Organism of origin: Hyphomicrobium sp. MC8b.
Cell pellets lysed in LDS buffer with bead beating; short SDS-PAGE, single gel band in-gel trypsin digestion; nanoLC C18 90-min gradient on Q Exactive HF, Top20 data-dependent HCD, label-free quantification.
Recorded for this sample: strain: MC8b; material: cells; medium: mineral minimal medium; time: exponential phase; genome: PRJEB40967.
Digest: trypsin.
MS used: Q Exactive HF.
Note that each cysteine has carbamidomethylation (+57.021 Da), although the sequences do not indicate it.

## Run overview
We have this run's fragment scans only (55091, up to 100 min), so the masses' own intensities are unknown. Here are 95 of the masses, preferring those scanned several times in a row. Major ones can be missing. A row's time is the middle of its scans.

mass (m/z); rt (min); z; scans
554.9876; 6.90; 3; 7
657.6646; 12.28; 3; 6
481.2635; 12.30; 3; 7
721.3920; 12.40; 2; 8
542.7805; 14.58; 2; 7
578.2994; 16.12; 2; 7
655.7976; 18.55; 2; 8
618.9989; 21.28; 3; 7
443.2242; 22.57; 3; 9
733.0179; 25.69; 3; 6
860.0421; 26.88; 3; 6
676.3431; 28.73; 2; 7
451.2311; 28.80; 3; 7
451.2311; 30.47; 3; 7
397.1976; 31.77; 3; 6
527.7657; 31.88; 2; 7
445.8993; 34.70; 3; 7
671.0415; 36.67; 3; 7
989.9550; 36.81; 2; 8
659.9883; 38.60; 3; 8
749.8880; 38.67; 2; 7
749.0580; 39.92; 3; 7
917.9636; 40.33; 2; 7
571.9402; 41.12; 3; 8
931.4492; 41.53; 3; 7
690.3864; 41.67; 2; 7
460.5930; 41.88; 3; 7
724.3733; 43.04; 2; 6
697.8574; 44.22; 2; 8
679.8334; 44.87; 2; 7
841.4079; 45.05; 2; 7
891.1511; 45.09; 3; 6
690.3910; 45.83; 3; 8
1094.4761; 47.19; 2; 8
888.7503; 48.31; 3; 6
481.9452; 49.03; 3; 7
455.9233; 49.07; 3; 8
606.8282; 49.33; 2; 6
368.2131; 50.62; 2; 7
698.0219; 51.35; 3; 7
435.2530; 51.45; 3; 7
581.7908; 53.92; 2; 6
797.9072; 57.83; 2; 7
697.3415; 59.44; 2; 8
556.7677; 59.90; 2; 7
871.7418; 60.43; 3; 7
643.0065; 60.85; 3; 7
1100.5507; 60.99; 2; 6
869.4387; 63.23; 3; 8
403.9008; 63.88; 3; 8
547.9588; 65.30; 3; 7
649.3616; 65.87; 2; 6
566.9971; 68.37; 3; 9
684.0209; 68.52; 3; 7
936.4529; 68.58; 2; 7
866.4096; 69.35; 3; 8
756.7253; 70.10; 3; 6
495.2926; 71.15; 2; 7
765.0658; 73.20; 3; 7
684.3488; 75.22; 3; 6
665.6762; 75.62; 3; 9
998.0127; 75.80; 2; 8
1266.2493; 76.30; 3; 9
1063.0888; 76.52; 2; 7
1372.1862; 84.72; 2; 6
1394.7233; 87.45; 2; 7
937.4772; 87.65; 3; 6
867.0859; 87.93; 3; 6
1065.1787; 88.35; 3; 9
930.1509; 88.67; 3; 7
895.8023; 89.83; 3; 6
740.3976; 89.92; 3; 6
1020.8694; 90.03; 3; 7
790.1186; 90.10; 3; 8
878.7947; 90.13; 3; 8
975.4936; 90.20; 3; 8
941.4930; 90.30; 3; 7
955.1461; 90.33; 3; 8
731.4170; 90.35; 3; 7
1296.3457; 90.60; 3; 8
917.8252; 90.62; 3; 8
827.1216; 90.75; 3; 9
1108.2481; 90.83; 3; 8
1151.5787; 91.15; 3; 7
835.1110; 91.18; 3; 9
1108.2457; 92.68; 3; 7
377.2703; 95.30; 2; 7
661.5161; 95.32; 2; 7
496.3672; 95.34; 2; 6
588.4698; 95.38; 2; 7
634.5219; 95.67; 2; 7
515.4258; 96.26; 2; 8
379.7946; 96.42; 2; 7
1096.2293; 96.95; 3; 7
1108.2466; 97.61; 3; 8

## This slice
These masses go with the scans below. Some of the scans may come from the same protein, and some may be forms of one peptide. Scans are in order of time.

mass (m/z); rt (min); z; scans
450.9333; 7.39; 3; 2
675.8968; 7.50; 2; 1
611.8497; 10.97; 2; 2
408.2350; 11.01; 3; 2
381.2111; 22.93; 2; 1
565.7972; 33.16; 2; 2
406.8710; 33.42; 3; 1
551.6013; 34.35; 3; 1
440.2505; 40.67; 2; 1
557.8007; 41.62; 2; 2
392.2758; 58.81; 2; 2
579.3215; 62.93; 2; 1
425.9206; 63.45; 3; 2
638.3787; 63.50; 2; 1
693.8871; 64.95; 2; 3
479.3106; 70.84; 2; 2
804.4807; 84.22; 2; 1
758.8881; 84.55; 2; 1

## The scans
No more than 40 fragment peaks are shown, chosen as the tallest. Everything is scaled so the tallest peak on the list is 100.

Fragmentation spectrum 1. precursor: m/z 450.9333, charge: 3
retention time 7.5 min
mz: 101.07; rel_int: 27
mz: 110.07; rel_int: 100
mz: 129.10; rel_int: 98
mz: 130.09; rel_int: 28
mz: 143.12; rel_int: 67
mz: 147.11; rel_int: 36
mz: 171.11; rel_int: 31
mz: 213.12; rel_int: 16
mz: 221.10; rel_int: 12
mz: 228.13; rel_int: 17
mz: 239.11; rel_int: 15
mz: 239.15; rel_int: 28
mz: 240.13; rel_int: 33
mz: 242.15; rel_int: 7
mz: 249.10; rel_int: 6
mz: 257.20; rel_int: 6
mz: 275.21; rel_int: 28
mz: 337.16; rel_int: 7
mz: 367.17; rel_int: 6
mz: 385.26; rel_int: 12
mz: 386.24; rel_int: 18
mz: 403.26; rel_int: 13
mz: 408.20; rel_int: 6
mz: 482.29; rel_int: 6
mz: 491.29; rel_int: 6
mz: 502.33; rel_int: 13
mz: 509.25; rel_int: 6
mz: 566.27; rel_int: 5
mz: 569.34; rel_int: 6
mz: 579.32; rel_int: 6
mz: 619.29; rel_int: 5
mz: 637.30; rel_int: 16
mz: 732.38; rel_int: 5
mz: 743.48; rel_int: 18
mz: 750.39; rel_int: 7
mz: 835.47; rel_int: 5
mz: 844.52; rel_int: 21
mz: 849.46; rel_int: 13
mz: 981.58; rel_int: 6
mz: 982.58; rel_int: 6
Fragment assignments: 101.07 imm Q | 110.07 imm H | 129.10 y1-H2O | 130.09 y1-NH3 | 143.12 a2 | 147.11 y1 | 171.11 b2 | 221.10 internal HT-H2O | 228.13 internal VQ | 239.11 internal HT | 242.15 b3 | 257.20 y2-H2O | 275.21 y2 | 337.16 internal AQH | 367.17 internal QHT | 385.26 y3-H2O | 386.24 y3-NH3 | 403.26 y3 | 408.20 internal AAQH | 482.29 y9-H2O^2 | 491.29 y9^2 | 502.33 y4 | 743.48 y7 | 844.52 y8 | 849.46 b9 | 981.58 y9
Candidate: VAAQHTGAIVQKK
Match confidence: secure

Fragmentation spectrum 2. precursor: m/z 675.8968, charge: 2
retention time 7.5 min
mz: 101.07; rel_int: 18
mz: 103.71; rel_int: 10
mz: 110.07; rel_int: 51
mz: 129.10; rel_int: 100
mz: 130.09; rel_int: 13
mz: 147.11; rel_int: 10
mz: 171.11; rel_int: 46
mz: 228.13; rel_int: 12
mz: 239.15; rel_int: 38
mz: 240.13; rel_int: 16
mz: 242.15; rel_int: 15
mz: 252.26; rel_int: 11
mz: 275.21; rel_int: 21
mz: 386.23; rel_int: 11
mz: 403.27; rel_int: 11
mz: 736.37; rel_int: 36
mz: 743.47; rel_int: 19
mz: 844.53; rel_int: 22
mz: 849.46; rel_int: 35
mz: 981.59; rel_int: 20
The same neutral mass as scan 1, at another charge and at about the same time. Shared peaks include scan 1's b3, b9, y1, y2, y3, y7, y8 and y9.
Fragment assignments: 101.07 imm Q | 110.07 imm H | 129.10 y1-H2O | 130.09 y1-NH3 | 147.11 y1 | 171.11 b2 | 228.13 internal VQ | 242.15 b3 | 275.21 y2 | 386.23 y3-NH3 | 403.27 y3 | 736.37 b8 | 743.47 y7 | 844.53 y8 | 849.46 b9 | 981.59 y9
Candidate: VAAQHTGAIVQKK
Match confidence: secure

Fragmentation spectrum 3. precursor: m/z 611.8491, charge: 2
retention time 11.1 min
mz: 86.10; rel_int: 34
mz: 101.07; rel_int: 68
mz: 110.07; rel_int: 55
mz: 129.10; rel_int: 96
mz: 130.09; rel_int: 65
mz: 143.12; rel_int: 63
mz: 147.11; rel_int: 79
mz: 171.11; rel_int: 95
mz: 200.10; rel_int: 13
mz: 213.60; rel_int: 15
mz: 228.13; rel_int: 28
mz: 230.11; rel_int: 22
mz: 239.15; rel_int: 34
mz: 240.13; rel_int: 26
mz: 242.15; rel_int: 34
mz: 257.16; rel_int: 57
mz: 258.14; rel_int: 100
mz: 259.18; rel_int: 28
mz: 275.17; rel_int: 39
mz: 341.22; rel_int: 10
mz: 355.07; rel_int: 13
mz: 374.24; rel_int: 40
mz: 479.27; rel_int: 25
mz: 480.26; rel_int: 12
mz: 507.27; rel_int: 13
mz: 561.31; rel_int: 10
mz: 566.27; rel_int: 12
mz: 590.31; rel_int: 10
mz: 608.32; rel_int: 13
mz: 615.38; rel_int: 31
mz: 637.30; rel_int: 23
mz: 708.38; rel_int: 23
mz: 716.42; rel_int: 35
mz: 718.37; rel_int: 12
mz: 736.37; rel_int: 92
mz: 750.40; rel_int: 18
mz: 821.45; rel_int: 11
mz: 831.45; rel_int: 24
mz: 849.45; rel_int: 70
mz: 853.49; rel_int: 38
Relative to scan 1, the neutral mass is about 128.09 Da lighter. Recurring here: that scan's b2, b3, b9 and y1. Moved by the same mass: that scan's y3 to 275.17 (y2 here), y4 to 374.24 (y3 here), y7 to 615.38 (y6 here), y8 to 716.42 (y7 here), y9 to 853.49 (y8 here).
Fragment assignments: 86.10 imm L/I | 101.07 imm Q | 110.07 imm H | 129.10 y1-H2O | 130.09 y1-NH3 | 143.12 a2 | 147.11 y1 | 171.11 b2 | 200.10 internal AQ | 228.13 internal VQ | 230.11 internal TGA | 242.15 b3 | 257.16 y2-H2O | 258.14 y2-NH3 | 275.17 y2 | 341.22 internal IVQ | 374.24 y3 | 479.27 a5 | 507.27 b5 | 590.31 b6-H2O | 608.32 b6 | 615.38 y6 | 708.38 a8 | 716.42 y7 | 718.37 b8-H2O | 736.37 b8 | 831.45 b9-H2O | 849.45 b9 | 853.49 y8
Candidate: VAAQHTGAIVQK
Match confidence: secure

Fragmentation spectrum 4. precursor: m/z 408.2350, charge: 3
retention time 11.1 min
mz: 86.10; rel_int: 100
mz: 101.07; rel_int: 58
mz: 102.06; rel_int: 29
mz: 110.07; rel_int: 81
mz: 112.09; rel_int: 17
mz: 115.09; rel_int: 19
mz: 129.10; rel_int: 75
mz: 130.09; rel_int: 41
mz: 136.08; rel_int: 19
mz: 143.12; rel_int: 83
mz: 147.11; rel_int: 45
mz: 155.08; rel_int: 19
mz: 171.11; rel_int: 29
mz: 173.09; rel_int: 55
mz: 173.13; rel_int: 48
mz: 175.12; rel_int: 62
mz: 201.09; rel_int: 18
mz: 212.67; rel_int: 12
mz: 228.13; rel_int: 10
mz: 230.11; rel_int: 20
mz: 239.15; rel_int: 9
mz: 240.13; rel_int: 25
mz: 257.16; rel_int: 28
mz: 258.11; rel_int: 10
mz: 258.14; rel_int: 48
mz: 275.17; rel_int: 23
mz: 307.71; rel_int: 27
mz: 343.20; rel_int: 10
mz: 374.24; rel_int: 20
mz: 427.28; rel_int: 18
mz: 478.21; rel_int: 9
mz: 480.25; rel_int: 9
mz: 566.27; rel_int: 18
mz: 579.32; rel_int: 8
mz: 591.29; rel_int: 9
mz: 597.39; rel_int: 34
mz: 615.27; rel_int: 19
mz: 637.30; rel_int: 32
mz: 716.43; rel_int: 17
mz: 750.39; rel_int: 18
Same neutral mass as scan 3, in a different charge state and at about the same time. Shared peaks include that scan's b2, y1, y2, y3 and y7.
Fragment assignments: 86.10 imm L/I | 101.07 imm Q | 110.07 imm H | 129.10 y1-H2O | 130.09 y1-NH3 | 143.12 a2 | 147.11 y1 | 171.11 b2 | 228.13 internal VQ | 230.11 internal TGA | 257.16 y2-H2O | 258.14 y2-NH3 | 275.17 y2 | 343.20 internal TGAI | 374.24 y3 | 591.29 b6-NH3 | 716.43 y7
Candidate: VAAQHTGAIVQK
Match confidence: probable

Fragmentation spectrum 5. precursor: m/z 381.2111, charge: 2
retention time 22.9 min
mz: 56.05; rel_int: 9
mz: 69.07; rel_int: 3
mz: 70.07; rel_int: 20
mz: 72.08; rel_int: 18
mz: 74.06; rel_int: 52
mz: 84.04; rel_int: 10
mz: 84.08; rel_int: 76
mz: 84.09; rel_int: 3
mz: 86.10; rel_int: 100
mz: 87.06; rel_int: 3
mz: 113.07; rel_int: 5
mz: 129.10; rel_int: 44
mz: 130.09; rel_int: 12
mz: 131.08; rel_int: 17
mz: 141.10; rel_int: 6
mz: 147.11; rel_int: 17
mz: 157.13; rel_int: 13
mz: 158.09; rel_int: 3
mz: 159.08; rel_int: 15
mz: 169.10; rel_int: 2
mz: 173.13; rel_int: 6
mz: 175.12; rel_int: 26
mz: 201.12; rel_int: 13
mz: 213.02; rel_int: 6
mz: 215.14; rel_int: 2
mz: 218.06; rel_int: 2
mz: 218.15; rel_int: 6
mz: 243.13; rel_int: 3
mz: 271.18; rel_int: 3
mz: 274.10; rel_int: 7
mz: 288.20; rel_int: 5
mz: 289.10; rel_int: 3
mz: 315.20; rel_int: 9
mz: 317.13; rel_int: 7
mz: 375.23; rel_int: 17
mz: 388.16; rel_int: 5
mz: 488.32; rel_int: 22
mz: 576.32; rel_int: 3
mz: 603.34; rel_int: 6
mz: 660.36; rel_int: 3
Fragment assignments: 74.06 a1 | 86.10 imm L/I | 131.08 a2 | 158.09 y1-NH3 | 159.08 b2 | 173.13 internal IS-CO | 175.12 y1 | 201.12 internal IS | 271.18 y2-NH3 | 274.10 b3 | 288.20 y2 | 375.23 y3 | 488.32 y4 | 603.34 y5 | 660.36 y6
Candidate: TGDISIR
Match confidence: secure

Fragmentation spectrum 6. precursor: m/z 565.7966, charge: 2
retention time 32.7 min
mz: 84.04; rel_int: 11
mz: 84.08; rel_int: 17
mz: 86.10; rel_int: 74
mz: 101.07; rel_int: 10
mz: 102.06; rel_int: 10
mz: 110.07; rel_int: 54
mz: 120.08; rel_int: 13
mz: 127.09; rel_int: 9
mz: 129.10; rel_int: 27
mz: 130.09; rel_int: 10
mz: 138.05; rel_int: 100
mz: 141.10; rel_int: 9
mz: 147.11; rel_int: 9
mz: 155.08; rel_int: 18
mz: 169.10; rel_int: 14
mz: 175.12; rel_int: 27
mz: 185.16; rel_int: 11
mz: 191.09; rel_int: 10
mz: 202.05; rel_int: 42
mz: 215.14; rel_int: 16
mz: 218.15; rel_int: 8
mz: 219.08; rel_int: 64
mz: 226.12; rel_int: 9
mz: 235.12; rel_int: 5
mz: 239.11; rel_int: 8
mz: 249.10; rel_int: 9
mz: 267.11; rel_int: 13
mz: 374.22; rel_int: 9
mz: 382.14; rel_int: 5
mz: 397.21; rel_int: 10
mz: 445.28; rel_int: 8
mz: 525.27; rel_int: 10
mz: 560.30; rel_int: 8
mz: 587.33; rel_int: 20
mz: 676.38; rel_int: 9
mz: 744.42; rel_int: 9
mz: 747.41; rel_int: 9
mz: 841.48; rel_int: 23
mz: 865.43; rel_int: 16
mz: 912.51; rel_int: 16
Fragment assignments: 84.04 imm Q-NH3 | 84.08 imm K-NH3 | 86.10 imm L/I | 101.07 imm Q | 129.10 y1-H2O | 130.09 y1-NH3 | 147.11 y1 | 155.08 b2-CH4SO | 191.09 a2 | 218.15 y2 | 219.08 b2 | 226.12 b3-CH4SO | 397.21 internal PALD | 445.28 y4 | 525.27 internal PALDQ | 560.30 y5 | 744.42 y7 | 841.48 y8 | 912.51 y9
Candidate: AM(+15.99)APALDQVAK
Match confidence: secure

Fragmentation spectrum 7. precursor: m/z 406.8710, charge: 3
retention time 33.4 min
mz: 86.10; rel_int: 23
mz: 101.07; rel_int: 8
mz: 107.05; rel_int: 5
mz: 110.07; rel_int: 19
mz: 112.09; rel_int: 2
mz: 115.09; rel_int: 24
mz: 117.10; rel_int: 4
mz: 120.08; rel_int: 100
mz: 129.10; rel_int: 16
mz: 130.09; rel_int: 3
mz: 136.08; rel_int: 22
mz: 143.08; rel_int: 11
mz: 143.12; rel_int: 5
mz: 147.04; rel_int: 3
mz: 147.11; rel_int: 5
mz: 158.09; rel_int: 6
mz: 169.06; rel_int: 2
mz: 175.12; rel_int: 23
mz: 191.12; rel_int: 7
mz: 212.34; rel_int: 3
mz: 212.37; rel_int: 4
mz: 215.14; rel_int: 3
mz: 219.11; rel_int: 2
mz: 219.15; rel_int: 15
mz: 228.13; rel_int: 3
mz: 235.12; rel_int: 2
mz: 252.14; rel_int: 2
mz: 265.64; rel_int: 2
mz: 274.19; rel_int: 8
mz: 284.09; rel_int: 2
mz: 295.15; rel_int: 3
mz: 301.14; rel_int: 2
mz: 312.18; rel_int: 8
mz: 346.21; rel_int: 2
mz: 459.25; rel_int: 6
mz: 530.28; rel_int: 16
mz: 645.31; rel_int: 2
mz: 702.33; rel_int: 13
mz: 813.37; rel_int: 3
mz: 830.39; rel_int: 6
Fragment assignments: 101.07 imm Q | 110.07 imm H | 112.09 imm R-NH3 | 115.09 a2 | 120.08 imm F | 143.08 b2 | 158.09 y1-NH3 | 175.12 y1 | 191.12 internal AF-CO | 219.11 internal AF | 228.13 internal VQ | 265.64 y4^2 | 295.15 y2-NH3 | 312.18 y2 | 459.25 y3 | 530.28 y4 | 645.31 y5 | 702.33 y6 | 813.37 y7-NH3 | 830.39 y7
Candidate: AAFVQGDAFHR
Match confidence: secure

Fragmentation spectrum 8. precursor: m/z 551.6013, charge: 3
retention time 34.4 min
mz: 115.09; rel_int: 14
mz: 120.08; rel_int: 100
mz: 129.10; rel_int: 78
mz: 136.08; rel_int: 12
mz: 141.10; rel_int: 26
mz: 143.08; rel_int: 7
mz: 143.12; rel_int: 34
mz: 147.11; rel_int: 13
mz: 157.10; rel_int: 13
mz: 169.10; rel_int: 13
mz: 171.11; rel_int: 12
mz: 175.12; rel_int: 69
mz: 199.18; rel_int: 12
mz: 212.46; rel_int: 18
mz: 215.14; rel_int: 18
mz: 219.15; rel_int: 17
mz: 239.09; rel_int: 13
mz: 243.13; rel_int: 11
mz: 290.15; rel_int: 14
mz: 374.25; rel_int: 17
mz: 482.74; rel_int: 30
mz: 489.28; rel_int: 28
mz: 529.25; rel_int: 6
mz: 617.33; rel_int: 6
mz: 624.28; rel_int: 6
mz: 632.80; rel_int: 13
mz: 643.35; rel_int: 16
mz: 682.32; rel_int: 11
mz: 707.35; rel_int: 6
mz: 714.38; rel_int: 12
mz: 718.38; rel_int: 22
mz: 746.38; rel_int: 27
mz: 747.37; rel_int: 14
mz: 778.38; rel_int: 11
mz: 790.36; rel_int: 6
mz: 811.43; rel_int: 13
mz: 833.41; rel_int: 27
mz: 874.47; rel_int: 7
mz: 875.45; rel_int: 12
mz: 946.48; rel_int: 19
Against scan 7, the neutral mass is about 434.19 Da heavier. The peaks in common include scan 7's b2 and y1. Shifted by that mass, divided by the ion's charge: that scan's y2 to 746.38 (y5 here), y4^2 to 482.74 (y7^2 here).
Fragment assignments: 115.09 a2 | 120.08 imm F | 136.08 imm Y | 143.08 b2 | 175.12 y1 | 290.15 b3 | 482.74 y7^2 | 624.28 y10-NH3^2 | 632.80 y10^2 | 682.32 b12^2 | 746.38 y5 | 946.48 y7-H2O
Candidate: AAFVQGDAFHRYDR
Match confidence: secure

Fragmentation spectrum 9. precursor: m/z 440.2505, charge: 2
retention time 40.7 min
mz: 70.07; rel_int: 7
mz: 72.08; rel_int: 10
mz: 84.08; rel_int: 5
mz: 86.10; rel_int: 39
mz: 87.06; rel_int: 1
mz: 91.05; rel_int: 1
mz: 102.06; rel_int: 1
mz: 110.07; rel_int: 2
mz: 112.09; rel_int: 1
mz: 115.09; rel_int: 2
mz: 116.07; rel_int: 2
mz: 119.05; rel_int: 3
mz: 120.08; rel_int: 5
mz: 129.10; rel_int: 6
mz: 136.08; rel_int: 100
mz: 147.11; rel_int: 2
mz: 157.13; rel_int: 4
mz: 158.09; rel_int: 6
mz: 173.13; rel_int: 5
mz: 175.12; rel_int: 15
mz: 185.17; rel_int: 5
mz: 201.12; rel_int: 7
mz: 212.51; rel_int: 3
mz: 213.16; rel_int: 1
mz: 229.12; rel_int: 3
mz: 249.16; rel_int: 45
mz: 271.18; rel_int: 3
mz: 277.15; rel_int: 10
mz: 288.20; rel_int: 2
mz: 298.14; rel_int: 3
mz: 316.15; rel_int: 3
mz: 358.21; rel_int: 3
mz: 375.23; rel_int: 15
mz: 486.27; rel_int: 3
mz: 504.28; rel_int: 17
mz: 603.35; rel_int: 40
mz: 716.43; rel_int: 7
Fragment assignments: 72.08 imm V | 86.10 imm L/I | 102.06 imm E | 112.09 imm R-NH3 | 136.08 imm Y | 158.09 y1-NH3 | 173.13 internal SI-CO | 175.12 y1 | 185.17 internal LV-CO | 201.12 internal SI | 213.16 internal LV | 229.12 internal VE | 249.16 a2 | 271.18 y2-NH3 | 277.15 b2 | 288.20 y2 | 298.14 internal VES-H2O | 316.15 internal VES | 358.21 b3-H2O | 375.23 y3 | 486.27 y4-H2O | 504.28 y4 | 603.35 y5 | 716.43 y6
Candidate: YLVESIR
Match confidence: secure

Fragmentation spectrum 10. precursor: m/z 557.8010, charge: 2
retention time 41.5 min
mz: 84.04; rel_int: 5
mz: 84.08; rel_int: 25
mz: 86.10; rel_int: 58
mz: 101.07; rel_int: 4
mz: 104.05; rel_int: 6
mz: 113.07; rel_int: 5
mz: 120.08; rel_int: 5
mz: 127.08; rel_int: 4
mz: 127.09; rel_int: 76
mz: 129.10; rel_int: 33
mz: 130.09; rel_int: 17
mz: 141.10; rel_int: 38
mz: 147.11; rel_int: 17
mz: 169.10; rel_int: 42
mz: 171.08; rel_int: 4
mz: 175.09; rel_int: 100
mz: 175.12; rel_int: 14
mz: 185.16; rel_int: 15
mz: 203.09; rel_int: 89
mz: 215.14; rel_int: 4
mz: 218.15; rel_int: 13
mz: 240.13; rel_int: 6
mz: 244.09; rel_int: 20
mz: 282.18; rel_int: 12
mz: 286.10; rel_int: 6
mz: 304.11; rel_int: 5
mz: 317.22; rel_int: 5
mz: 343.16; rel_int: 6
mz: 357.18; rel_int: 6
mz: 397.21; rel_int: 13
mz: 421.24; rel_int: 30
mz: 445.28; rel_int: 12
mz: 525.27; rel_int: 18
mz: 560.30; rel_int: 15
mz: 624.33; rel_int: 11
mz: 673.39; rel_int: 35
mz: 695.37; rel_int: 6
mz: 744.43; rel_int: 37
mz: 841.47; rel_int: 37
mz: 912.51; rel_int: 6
Relative to scan 6, this peptide measures about 15.99 Da lighter. Shared peaks include scan 6's y1, y2, y4, y5, y7, y8 and y9. Shifted by that mass: scan 6's b2 to 203.09.
Fragment assignments: 84.04 imm Q-NH3 | 84.08 imm K-NH3 | 86.10 imm L/I | 101.07 imm Q | 104.05 imm M | 129.10 y1-H2O | 130.09 y1-NH3 | 141.10 internal AP-CO | 147.11 y1 | 169.10 internal AP | 175.09 a2 | 203.09 b2 | 218.15 y2 | 240.13 internal APA | 244.09 internal DQ | 282.18 internal PAL | 317.22 y3 | 343.16 internal DQV | 357.18 internal LDQ | 397.21 internal PALD | 421.24 y8^2 | 445.28 y4 | 525.27 internal PALDQ | 560.30 y5 | 624.33 internal PALDQV | 673.39 y6 | 744.43 y7 | 841.47 y8 | 912.51 y9
Candidate: AMAPALDQVAK
Match confidence: secure

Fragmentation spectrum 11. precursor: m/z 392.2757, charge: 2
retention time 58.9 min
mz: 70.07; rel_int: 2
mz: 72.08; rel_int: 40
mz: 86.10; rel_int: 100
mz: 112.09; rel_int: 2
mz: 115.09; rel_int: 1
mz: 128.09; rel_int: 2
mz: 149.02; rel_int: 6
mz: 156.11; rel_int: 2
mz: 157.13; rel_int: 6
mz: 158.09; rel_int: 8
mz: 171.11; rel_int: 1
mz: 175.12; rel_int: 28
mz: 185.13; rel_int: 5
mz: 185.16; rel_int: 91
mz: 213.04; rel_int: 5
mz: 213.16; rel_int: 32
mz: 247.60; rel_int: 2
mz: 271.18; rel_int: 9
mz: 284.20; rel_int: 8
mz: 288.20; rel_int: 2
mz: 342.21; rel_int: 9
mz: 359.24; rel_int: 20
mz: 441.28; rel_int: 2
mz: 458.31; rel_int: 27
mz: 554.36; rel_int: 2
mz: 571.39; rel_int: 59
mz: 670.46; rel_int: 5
Fragment assignments: 72.08 imm V | 86.10 imm L/I | 112.09 imm R-NH3 | 157.13 internal LA-CO | 158.09 y1-NH3 | 175.12 y1 | 185.13 internal LA | 185.16 a2 | 213.16 b2 | 271.18 y2-NH3 | 284.20 internal VLA | 288.20 y2 | 342.21 y3-NH3 | 359.24 y3 | 554.36 y5-NH3 | 571.39 y5 | 670.46 y6
Candidate: IVVLALR
Match confidence: favoured
Other candidates: IVLVALR - outside chance

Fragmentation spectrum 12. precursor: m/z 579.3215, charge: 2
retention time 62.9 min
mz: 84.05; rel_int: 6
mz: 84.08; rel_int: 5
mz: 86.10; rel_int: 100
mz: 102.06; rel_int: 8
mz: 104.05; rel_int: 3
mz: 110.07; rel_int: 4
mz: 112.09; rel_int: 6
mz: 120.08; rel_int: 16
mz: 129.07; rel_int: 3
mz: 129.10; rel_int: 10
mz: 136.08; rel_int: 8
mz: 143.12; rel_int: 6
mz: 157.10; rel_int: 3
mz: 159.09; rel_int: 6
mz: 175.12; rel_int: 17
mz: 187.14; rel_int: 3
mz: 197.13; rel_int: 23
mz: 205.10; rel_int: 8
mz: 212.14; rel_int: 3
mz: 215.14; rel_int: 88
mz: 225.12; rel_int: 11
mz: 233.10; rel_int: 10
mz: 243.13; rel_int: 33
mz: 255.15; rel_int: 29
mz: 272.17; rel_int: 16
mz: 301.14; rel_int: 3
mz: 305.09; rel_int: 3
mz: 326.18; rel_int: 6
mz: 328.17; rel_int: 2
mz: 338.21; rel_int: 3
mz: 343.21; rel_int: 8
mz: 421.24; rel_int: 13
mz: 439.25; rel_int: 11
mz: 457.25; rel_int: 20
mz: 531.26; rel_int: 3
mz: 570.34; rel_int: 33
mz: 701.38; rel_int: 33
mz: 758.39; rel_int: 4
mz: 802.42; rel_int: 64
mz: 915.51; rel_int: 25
Fragment assignments: 84.05 imm E-H2O | 86.10 imm L/I | 102.06 a1 | 104.05 imm M | 112.09 imm R-NH3 | 175.12 y1 | 205.10 internal TM-CO | 215.14 a2 | 225.12 b2-H2O | 233.10 internal TM | 243.13 b2 | 255.15 y2-NH3 | 272.17 y2 | 326.18 y3-NH3 | 338.21 b3-H2O | 343.21 y3 | 439.25 b4-H2O | 457.25 y4 | 570.34 y5 | 802.42 y7 | 915.51 y8
Candidate: ELITMLNAPR
Match confidence: secure

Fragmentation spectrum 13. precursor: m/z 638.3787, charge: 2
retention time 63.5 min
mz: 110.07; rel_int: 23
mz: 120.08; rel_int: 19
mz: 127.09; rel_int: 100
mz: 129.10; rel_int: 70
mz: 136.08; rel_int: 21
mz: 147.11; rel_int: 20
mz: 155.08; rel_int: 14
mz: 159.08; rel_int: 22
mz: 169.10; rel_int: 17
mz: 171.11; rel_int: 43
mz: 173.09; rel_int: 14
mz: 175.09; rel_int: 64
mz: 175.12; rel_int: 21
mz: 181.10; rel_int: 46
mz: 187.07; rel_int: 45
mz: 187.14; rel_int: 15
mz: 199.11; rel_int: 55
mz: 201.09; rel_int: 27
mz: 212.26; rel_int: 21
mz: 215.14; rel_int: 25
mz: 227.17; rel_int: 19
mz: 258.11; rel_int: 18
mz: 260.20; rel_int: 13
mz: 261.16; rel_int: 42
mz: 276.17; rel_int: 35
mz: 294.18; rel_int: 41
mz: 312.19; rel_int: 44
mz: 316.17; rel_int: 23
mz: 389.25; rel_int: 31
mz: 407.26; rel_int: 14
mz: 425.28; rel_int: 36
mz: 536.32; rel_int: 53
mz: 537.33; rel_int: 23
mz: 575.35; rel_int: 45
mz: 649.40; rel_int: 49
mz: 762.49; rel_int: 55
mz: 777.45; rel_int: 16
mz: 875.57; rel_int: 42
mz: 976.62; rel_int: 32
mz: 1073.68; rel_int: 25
Fragment assignments: 120.08 imm F | 129.10 y1-H2O | 147.11 y1 | 175.09 a2 | 261.16 y3 | 294.18 internal PTL-H2O | 312.19 internal PTL | 389.25 y4 | 425.28 internal PTLL | 536.32 y5 | 537.33 y10^2 | 649.40 y6 | 762.49 y7 | 875.57 y8 | 976.62 y9 | 1073.68 y10
Candidate: AMPTLLIFKGGK
Match confidence: secure

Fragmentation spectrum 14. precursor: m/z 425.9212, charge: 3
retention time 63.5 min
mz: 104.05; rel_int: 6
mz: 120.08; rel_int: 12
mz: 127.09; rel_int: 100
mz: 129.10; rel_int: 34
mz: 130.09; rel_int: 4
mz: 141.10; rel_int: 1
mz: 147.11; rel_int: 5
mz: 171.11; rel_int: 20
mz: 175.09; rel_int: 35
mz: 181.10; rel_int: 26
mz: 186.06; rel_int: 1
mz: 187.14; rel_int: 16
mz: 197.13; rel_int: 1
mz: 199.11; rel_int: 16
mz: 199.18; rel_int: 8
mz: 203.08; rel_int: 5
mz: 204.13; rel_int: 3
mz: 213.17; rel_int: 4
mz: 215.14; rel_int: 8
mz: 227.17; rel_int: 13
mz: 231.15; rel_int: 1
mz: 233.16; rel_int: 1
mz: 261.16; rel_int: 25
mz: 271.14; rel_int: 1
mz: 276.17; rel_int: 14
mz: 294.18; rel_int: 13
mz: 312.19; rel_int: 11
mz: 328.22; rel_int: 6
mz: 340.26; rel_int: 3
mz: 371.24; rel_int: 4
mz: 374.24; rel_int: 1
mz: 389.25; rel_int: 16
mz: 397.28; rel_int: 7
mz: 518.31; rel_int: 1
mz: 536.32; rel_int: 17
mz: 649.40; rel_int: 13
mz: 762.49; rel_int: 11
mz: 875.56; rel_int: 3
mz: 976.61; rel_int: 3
Same neutral mass as scan 13, at another charge and at about the same time. Shared peaks include that scan's y1, y3, y4, y5, y6, y7, y8 and y9.
Fragment assignments: 104.05 imm M | 120.08 imm F | 129.10 y1-H2O | 130.09 y1-NH3 | 147.11 y1 | 175.09 a2 | 203.08 b2 | 204.13 y2 | 261.16 y3 | 294.18 internal PTL-H2O | 312.19 internal PTL | 328.22 internal TLL | 340.26 internal LLI | 371.24 y4-H2O | 374.24 internal LIF | 389.25 y4 | 536.32 y5 | 649.40 y6 | 762.49 y7 | 875.56 y8 | 976.61 y9
Candidate: AMPTLLIFKGGK
Match confidence: secure

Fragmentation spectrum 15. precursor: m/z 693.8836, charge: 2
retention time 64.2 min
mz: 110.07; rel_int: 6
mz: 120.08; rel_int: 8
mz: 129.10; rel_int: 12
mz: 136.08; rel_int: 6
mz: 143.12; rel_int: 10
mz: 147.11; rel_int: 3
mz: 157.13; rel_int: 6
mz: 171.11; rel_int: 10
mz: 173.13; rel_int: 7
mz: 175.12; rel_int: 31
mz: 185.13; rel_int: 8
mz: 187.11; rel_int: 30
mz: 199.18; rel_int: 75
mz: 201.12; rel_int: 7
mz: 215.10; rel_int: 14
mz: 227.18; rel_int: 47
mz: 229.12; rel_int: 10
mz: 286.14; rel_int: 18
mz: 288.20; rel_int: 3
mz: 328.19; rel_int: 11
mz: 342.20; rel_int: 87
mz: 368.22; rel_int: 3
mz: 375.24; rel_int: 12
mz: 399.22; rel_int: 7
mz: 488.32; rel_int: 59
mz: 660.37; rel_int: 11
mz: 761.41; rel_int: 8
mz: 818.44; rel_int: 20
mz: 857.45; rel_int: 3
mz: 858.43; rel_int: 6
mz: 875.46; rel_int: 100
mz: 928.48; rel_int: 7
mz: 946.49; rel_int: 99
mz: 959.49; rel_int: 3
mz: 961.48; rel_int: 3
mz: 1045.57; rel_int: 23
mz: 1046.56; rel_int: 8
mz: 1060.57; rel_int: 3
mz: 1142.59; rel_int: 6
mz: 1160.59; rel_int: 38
Compared with scan 5, the neutral mass is about 625.35 Da heavier. The peaks in common include that scan's y1, y2, y3, y4 and y6.
Fragment assignments: 143.12 internal VA-CO | 171.11 internal VA | 173.13 internal IS-CO | 175.12 y1 | 187.11 internal DV-CO | 199.18 a2 | 201.12 internal IS | 215.10 internal DV | 227.18 b2 | 229.12 internal LD | 286.14 internal DVA | 288.20 y2 | 328.19 internal LDV | 342.20 b3 | 375.24 y3 | 399.22 internal LDVA | 488.32 y4 | 660.37 y6 | 761.41 y7 | 818.44 y8 | 857.45 y9-H2O | 858.43 y9-NH3 | 875.46 y9 | 928.48 y10-H2O | 946.49 y10 | 1045.57 y11 | 1142.59 y12-H2O | 1160.59 y12
Candidate: LLDVAGGTGDISIR
Match confidence: secure

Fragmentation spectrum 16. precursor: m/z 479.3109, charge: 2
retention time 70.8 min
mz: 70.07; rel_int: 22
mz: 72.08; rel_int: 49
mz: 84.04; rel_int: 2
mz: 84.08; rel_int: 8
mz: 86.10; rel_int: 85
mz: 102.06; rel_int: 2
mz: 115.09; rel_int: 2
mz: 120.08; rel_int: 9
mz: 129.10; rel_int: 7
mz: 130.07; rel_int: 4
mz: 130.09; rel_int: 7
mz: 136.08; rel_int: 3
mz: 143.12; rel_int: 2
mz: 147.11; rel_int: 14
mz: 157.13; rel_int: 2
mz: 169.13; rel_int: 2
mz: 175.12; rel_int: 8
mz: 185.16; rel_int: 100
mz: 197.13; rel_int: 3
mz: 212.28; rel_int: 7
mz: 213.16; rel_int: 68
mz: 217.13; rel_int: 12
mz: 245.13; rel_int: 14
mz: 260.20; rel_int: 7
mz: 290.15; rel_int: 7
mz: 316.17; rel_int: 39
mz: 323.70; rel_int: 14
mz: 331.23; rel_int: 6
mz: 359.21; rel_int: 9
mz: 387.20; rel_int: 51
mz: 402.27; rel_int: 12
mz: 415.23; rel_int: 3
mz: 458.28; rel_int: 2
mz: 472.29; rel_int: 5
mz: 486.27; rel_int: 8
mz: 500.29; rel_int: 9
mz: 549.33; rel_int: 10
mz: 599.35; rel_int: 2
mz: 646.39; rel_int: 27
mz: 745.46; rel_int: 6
Fragment assignments: 70.07 imm P | 72.08 imm V | 84.08 imm K-NH3 | 86.10 imm L/I | 120.08 imm F | 129.10 y1-H2O | 130.09 y1-NH3 | 147.11 y1 | 169.13 internal VP-CO | 185.16 a2 | 197.13 internal VP | 213.16 b2 | 217.13 internal PF-CO | 245.13 internal PF | 260.20 y2 | 290.15 internal FAA | 316.17 internal PFA | 323.70 y6^2 | 331.23 y3 | 387.20 internal PFAA | 402.27 y4 | 415.23 internal VPFA | 500.29 internal PFAAI | 549.33 y5 | 646.39 y6 | 745.46 y7
Candidate: LVVPFAAIK
Match confidence: secure

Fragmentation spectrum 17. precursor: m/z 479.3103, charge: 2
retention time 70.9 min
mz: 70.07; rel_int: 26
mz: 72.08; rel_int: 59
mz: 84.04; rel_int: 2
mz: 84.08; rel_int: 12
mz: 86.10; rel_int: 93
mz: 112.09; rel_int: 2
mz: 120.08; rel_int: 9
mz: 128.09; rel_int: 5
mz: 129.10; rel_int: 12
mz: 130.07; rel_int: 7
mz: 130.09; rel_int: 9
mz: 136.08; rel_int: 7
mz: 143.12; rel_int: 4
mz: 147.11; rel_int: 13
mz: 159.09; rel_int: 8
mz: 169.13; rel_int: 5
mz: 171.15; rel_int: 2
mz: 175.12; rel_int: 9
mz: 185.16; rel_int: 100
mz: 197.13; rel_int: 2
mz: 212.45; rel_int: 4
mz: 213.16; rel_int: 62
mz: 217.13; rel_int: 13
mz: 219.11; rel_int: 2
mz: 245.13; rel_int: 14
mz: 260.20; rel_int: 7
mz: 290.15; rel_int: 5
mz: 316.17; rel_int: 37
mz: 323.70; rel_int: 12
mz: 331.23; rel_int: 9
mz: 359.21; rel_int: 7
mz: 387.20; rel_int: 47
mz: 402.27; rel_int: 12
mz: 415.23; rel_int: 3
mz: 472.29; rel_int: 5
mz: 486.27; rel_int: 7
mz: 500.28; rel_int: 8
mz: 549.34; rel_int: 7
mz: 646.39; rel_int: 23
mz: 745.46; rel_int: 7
Same precursor as scan 16 and at about the same time. Recurring here: that scan's y1, y2, y3, y4, y5, y6, y6^2 and y7.
Fragment assignments: 70.07 imm P | 72.08 imm V | 84.08 imm K-NH3 | 86.10 imm L/I | 120.08 imm F | 129.10 y1-H2O | 130.09 y1-NH3 | 147.11 y1 | 169.13 internal VP-CO | 185.16 a2 | 197.13 internal VP | 213.16 b2 | 217.13 internal PF-CO | 219.11 internal FA | 245.13 internal PF | 260.20 y2 | 290.15 internal FAA | 316.17 internal PFA | 323.70 y6^2 | 331.23 y3 | 387.20 internal PFAA | 402.27 y4 | 415.23 internal VPFA | 500.28 internal PFAAI | 549.34 y5 | 646.39 y6 | 745.46 y7
Candidate: LVVPFAAIK
Match confidence: secure

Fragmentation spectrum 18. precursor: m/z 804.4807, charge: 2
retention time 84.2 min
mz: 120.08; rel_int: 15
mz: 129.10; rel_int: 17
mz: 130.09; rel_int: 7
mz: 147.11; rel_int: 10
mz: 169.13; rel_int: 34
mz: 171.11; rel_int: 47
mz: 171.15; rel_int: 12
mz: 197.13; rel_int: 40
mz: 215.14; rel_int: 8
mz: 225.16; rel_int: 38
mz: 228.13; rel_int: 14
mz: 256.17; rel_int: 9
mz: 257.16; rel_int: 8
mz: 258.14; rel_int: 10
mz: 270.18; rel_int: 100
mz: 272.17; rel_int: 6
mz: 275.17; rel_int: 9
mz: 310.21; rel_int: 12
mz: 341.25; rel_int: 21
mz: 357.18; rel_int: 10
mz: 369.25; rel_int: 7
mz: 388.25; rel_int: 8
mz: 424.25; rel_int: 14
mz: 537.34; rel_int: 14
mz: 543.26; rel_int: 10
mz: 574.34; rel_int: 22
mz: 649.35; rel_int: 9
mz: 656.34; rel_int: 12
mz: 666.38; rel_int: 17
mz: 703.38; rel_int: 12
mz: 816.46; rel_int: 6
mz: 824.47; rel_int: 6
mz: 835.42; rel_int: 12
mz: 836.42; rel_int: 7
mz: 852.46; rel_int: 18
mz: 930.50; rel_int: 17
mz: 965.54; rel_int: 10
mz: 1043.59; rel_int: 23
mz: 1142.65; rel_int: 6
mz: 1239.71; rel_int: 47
Fragment assignments: 129.10 y1-H2O | 130.09 y1-NH3 | 147.11 y1 | 169.13 internal VP-CO | 171.11 b2 | 197.13 internal VP | 228.13 internal IN | 256.17 internal GVV | 257.16 y2-H2O | 258.14 y2-NH3 | 270.18 b3 | 275.17 y2 | 310.21 internal PVI | 341.25 a4 | 357.18 internal NLE | 369.25 b4 | 388.25 y3 | 424.25 internal PVIN | 537.34 internal PVINL | 543.26 internal NLEW | 574.34 y4 | 666.38 internal PVINLE | 703.38 y5 | 816.46 y6 | 930.50 y7 | 1043.59 y8 | 1142.65 y9 | 1239.71 y10
Candidate: IGVVPVINLEWIQK
Match confidence: secure

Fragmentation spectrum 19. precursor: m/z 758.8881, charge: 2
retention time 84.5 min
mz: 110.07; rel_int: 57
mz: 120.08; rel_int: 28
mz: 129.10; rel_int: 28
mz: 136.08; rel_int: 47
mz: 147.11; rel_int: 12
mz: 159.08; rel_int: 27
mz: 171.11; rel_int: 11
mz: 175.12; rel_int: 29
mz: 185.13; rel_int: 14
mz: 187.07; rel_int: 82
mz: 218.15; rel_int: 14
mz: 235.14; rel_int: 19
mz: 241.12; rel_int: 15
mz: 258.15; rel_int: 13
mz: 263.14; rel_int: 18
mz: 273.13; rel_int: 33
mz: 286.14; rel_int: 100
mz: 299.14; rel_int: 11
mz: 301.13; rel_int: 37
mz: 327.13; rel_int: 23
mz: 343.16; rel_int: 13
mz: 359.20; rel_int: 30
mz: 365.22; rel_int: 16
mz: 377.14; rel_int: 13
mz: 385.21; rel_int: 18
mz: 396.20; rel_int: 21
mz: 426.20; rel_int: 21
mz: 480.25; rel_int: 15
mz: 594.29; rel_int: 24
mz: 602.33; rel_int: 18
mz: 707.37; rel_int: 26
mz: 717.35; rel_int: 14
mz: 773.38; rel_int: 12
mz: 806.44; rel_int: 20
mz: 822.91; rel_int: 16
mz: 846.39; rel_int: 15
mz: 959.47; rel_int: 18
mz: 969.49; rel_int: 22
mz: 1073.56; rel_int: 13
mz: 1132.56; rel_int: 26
Fragment assignments: 120.08 imm F | 129.10 y1-H2O | 136.08 imm Y | 147.11 y1 | 159.08 a2 | 171.11 internal AV | 187.07 b2 | 218.15 y2 | 235.14 internal VY-CO | 258.15 a3 | 263.14 internal VY | 286.14 b3 | 299.14 internal YY-CO | 327.13 internal YY | 343.16 internal LND | 365.22 y3 | 377.14 internal NDF | 385.21 b4 | 426.20 internal VYY | 480.25 y4 | 594.29 y5 | 707.37 y6 | 806.44 y7 | 1132.56 y9
Candidate: DAVVYYVLNDFAK
Match confidence: secure

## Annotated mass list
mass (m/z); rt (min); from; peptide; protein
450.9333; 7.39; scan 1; VAAQHTGAIVQKK; Thioredoxin (A0A1I7MV31)
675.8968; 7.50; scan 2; VAAQHTGAIVQKK; Thioredoxin (A0A1I7MV31)
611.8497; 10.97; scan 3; VAAQHTGAIVQK; Thioredoxin (A0A1I7MV31)
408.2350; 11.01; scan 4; VAAQHTGAIVQK; Thioredoxin (A0A1I7MV31)
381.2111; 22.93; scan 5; TGDISIR; ubiE
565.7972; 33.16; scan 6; AM(+15.99)APALDQVAK; Thioredoxin (A0A1I7MV31)
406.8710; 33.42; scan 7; AAFVQGDAFHR; Phosphoribulokinase (A0A1I7NRI1)
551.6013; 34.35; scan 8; AAFVQGDAFHRYDR; Phosphoribulokinase (A0A1I7NRI1)
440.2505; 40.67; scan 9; YLVESIR; ubiE
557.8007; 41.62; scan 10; AMAPALDQVAK; Thioredoxin (A0A1I7MV31)
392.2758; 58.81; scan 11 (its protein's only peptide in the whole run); IVVLALR (uncertain); Electron transfer flavoprotein alpha/beta-subunit (N0BDT6), if the peptide is right (rests on one peptide)
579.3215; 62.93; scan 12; ELITMLNAPR; ubiE
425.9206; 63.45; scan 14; AMPTLLIFKGGK; Thioredoxin (A0A1I7MV31)
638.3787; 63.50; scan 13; AMPTLLIFKGGK; Thioredoxin (A0A1I7MV31)
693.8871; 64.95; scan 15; LLDVAGGTGDISIR; ubiE
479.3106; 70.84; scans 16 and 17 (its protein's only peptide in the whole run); LVVPFAAIK; Stringent starvation protein B (A0A1I7NPW4) (rests on one peptide)
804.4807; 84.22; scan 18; IGVVPVINLEWIQK; Phosphoribulokinase (A0A1I7NRI1)
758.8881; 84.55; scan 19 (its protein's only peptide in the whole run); DAVVYYVLNDFAK; pth (rests on one peptide)

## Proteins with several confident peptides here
- Scans 1, 2, 3, 4, 6, 10, 13 and 14: 4 peptides of Thioredoxin (SAMN04488557_0397, A0A1I7MV31, Hyphomicrobium facile). These scans cover residues 35-45 and 72-96 of its 110 residues.
- Scans 5, 9, 12 and 15: 4 peptides of Ubiquinone/menaquinone biosynthesis C-methyltransferase UbiE (ubiE, A0A1I7MTL0, Hyphomicrobium facile). These scans cover residues 78-87, 94-107 and 234-240 of its 278 residues.
- Scans 7, 8 and 18: 3 peptides of Phosphoribulokinase (SAMN04488557_3093, A0A1I7NRI1, Hyphomicrobium facile). These scans cover residues 36-49 and 152-165 of its 291 residues.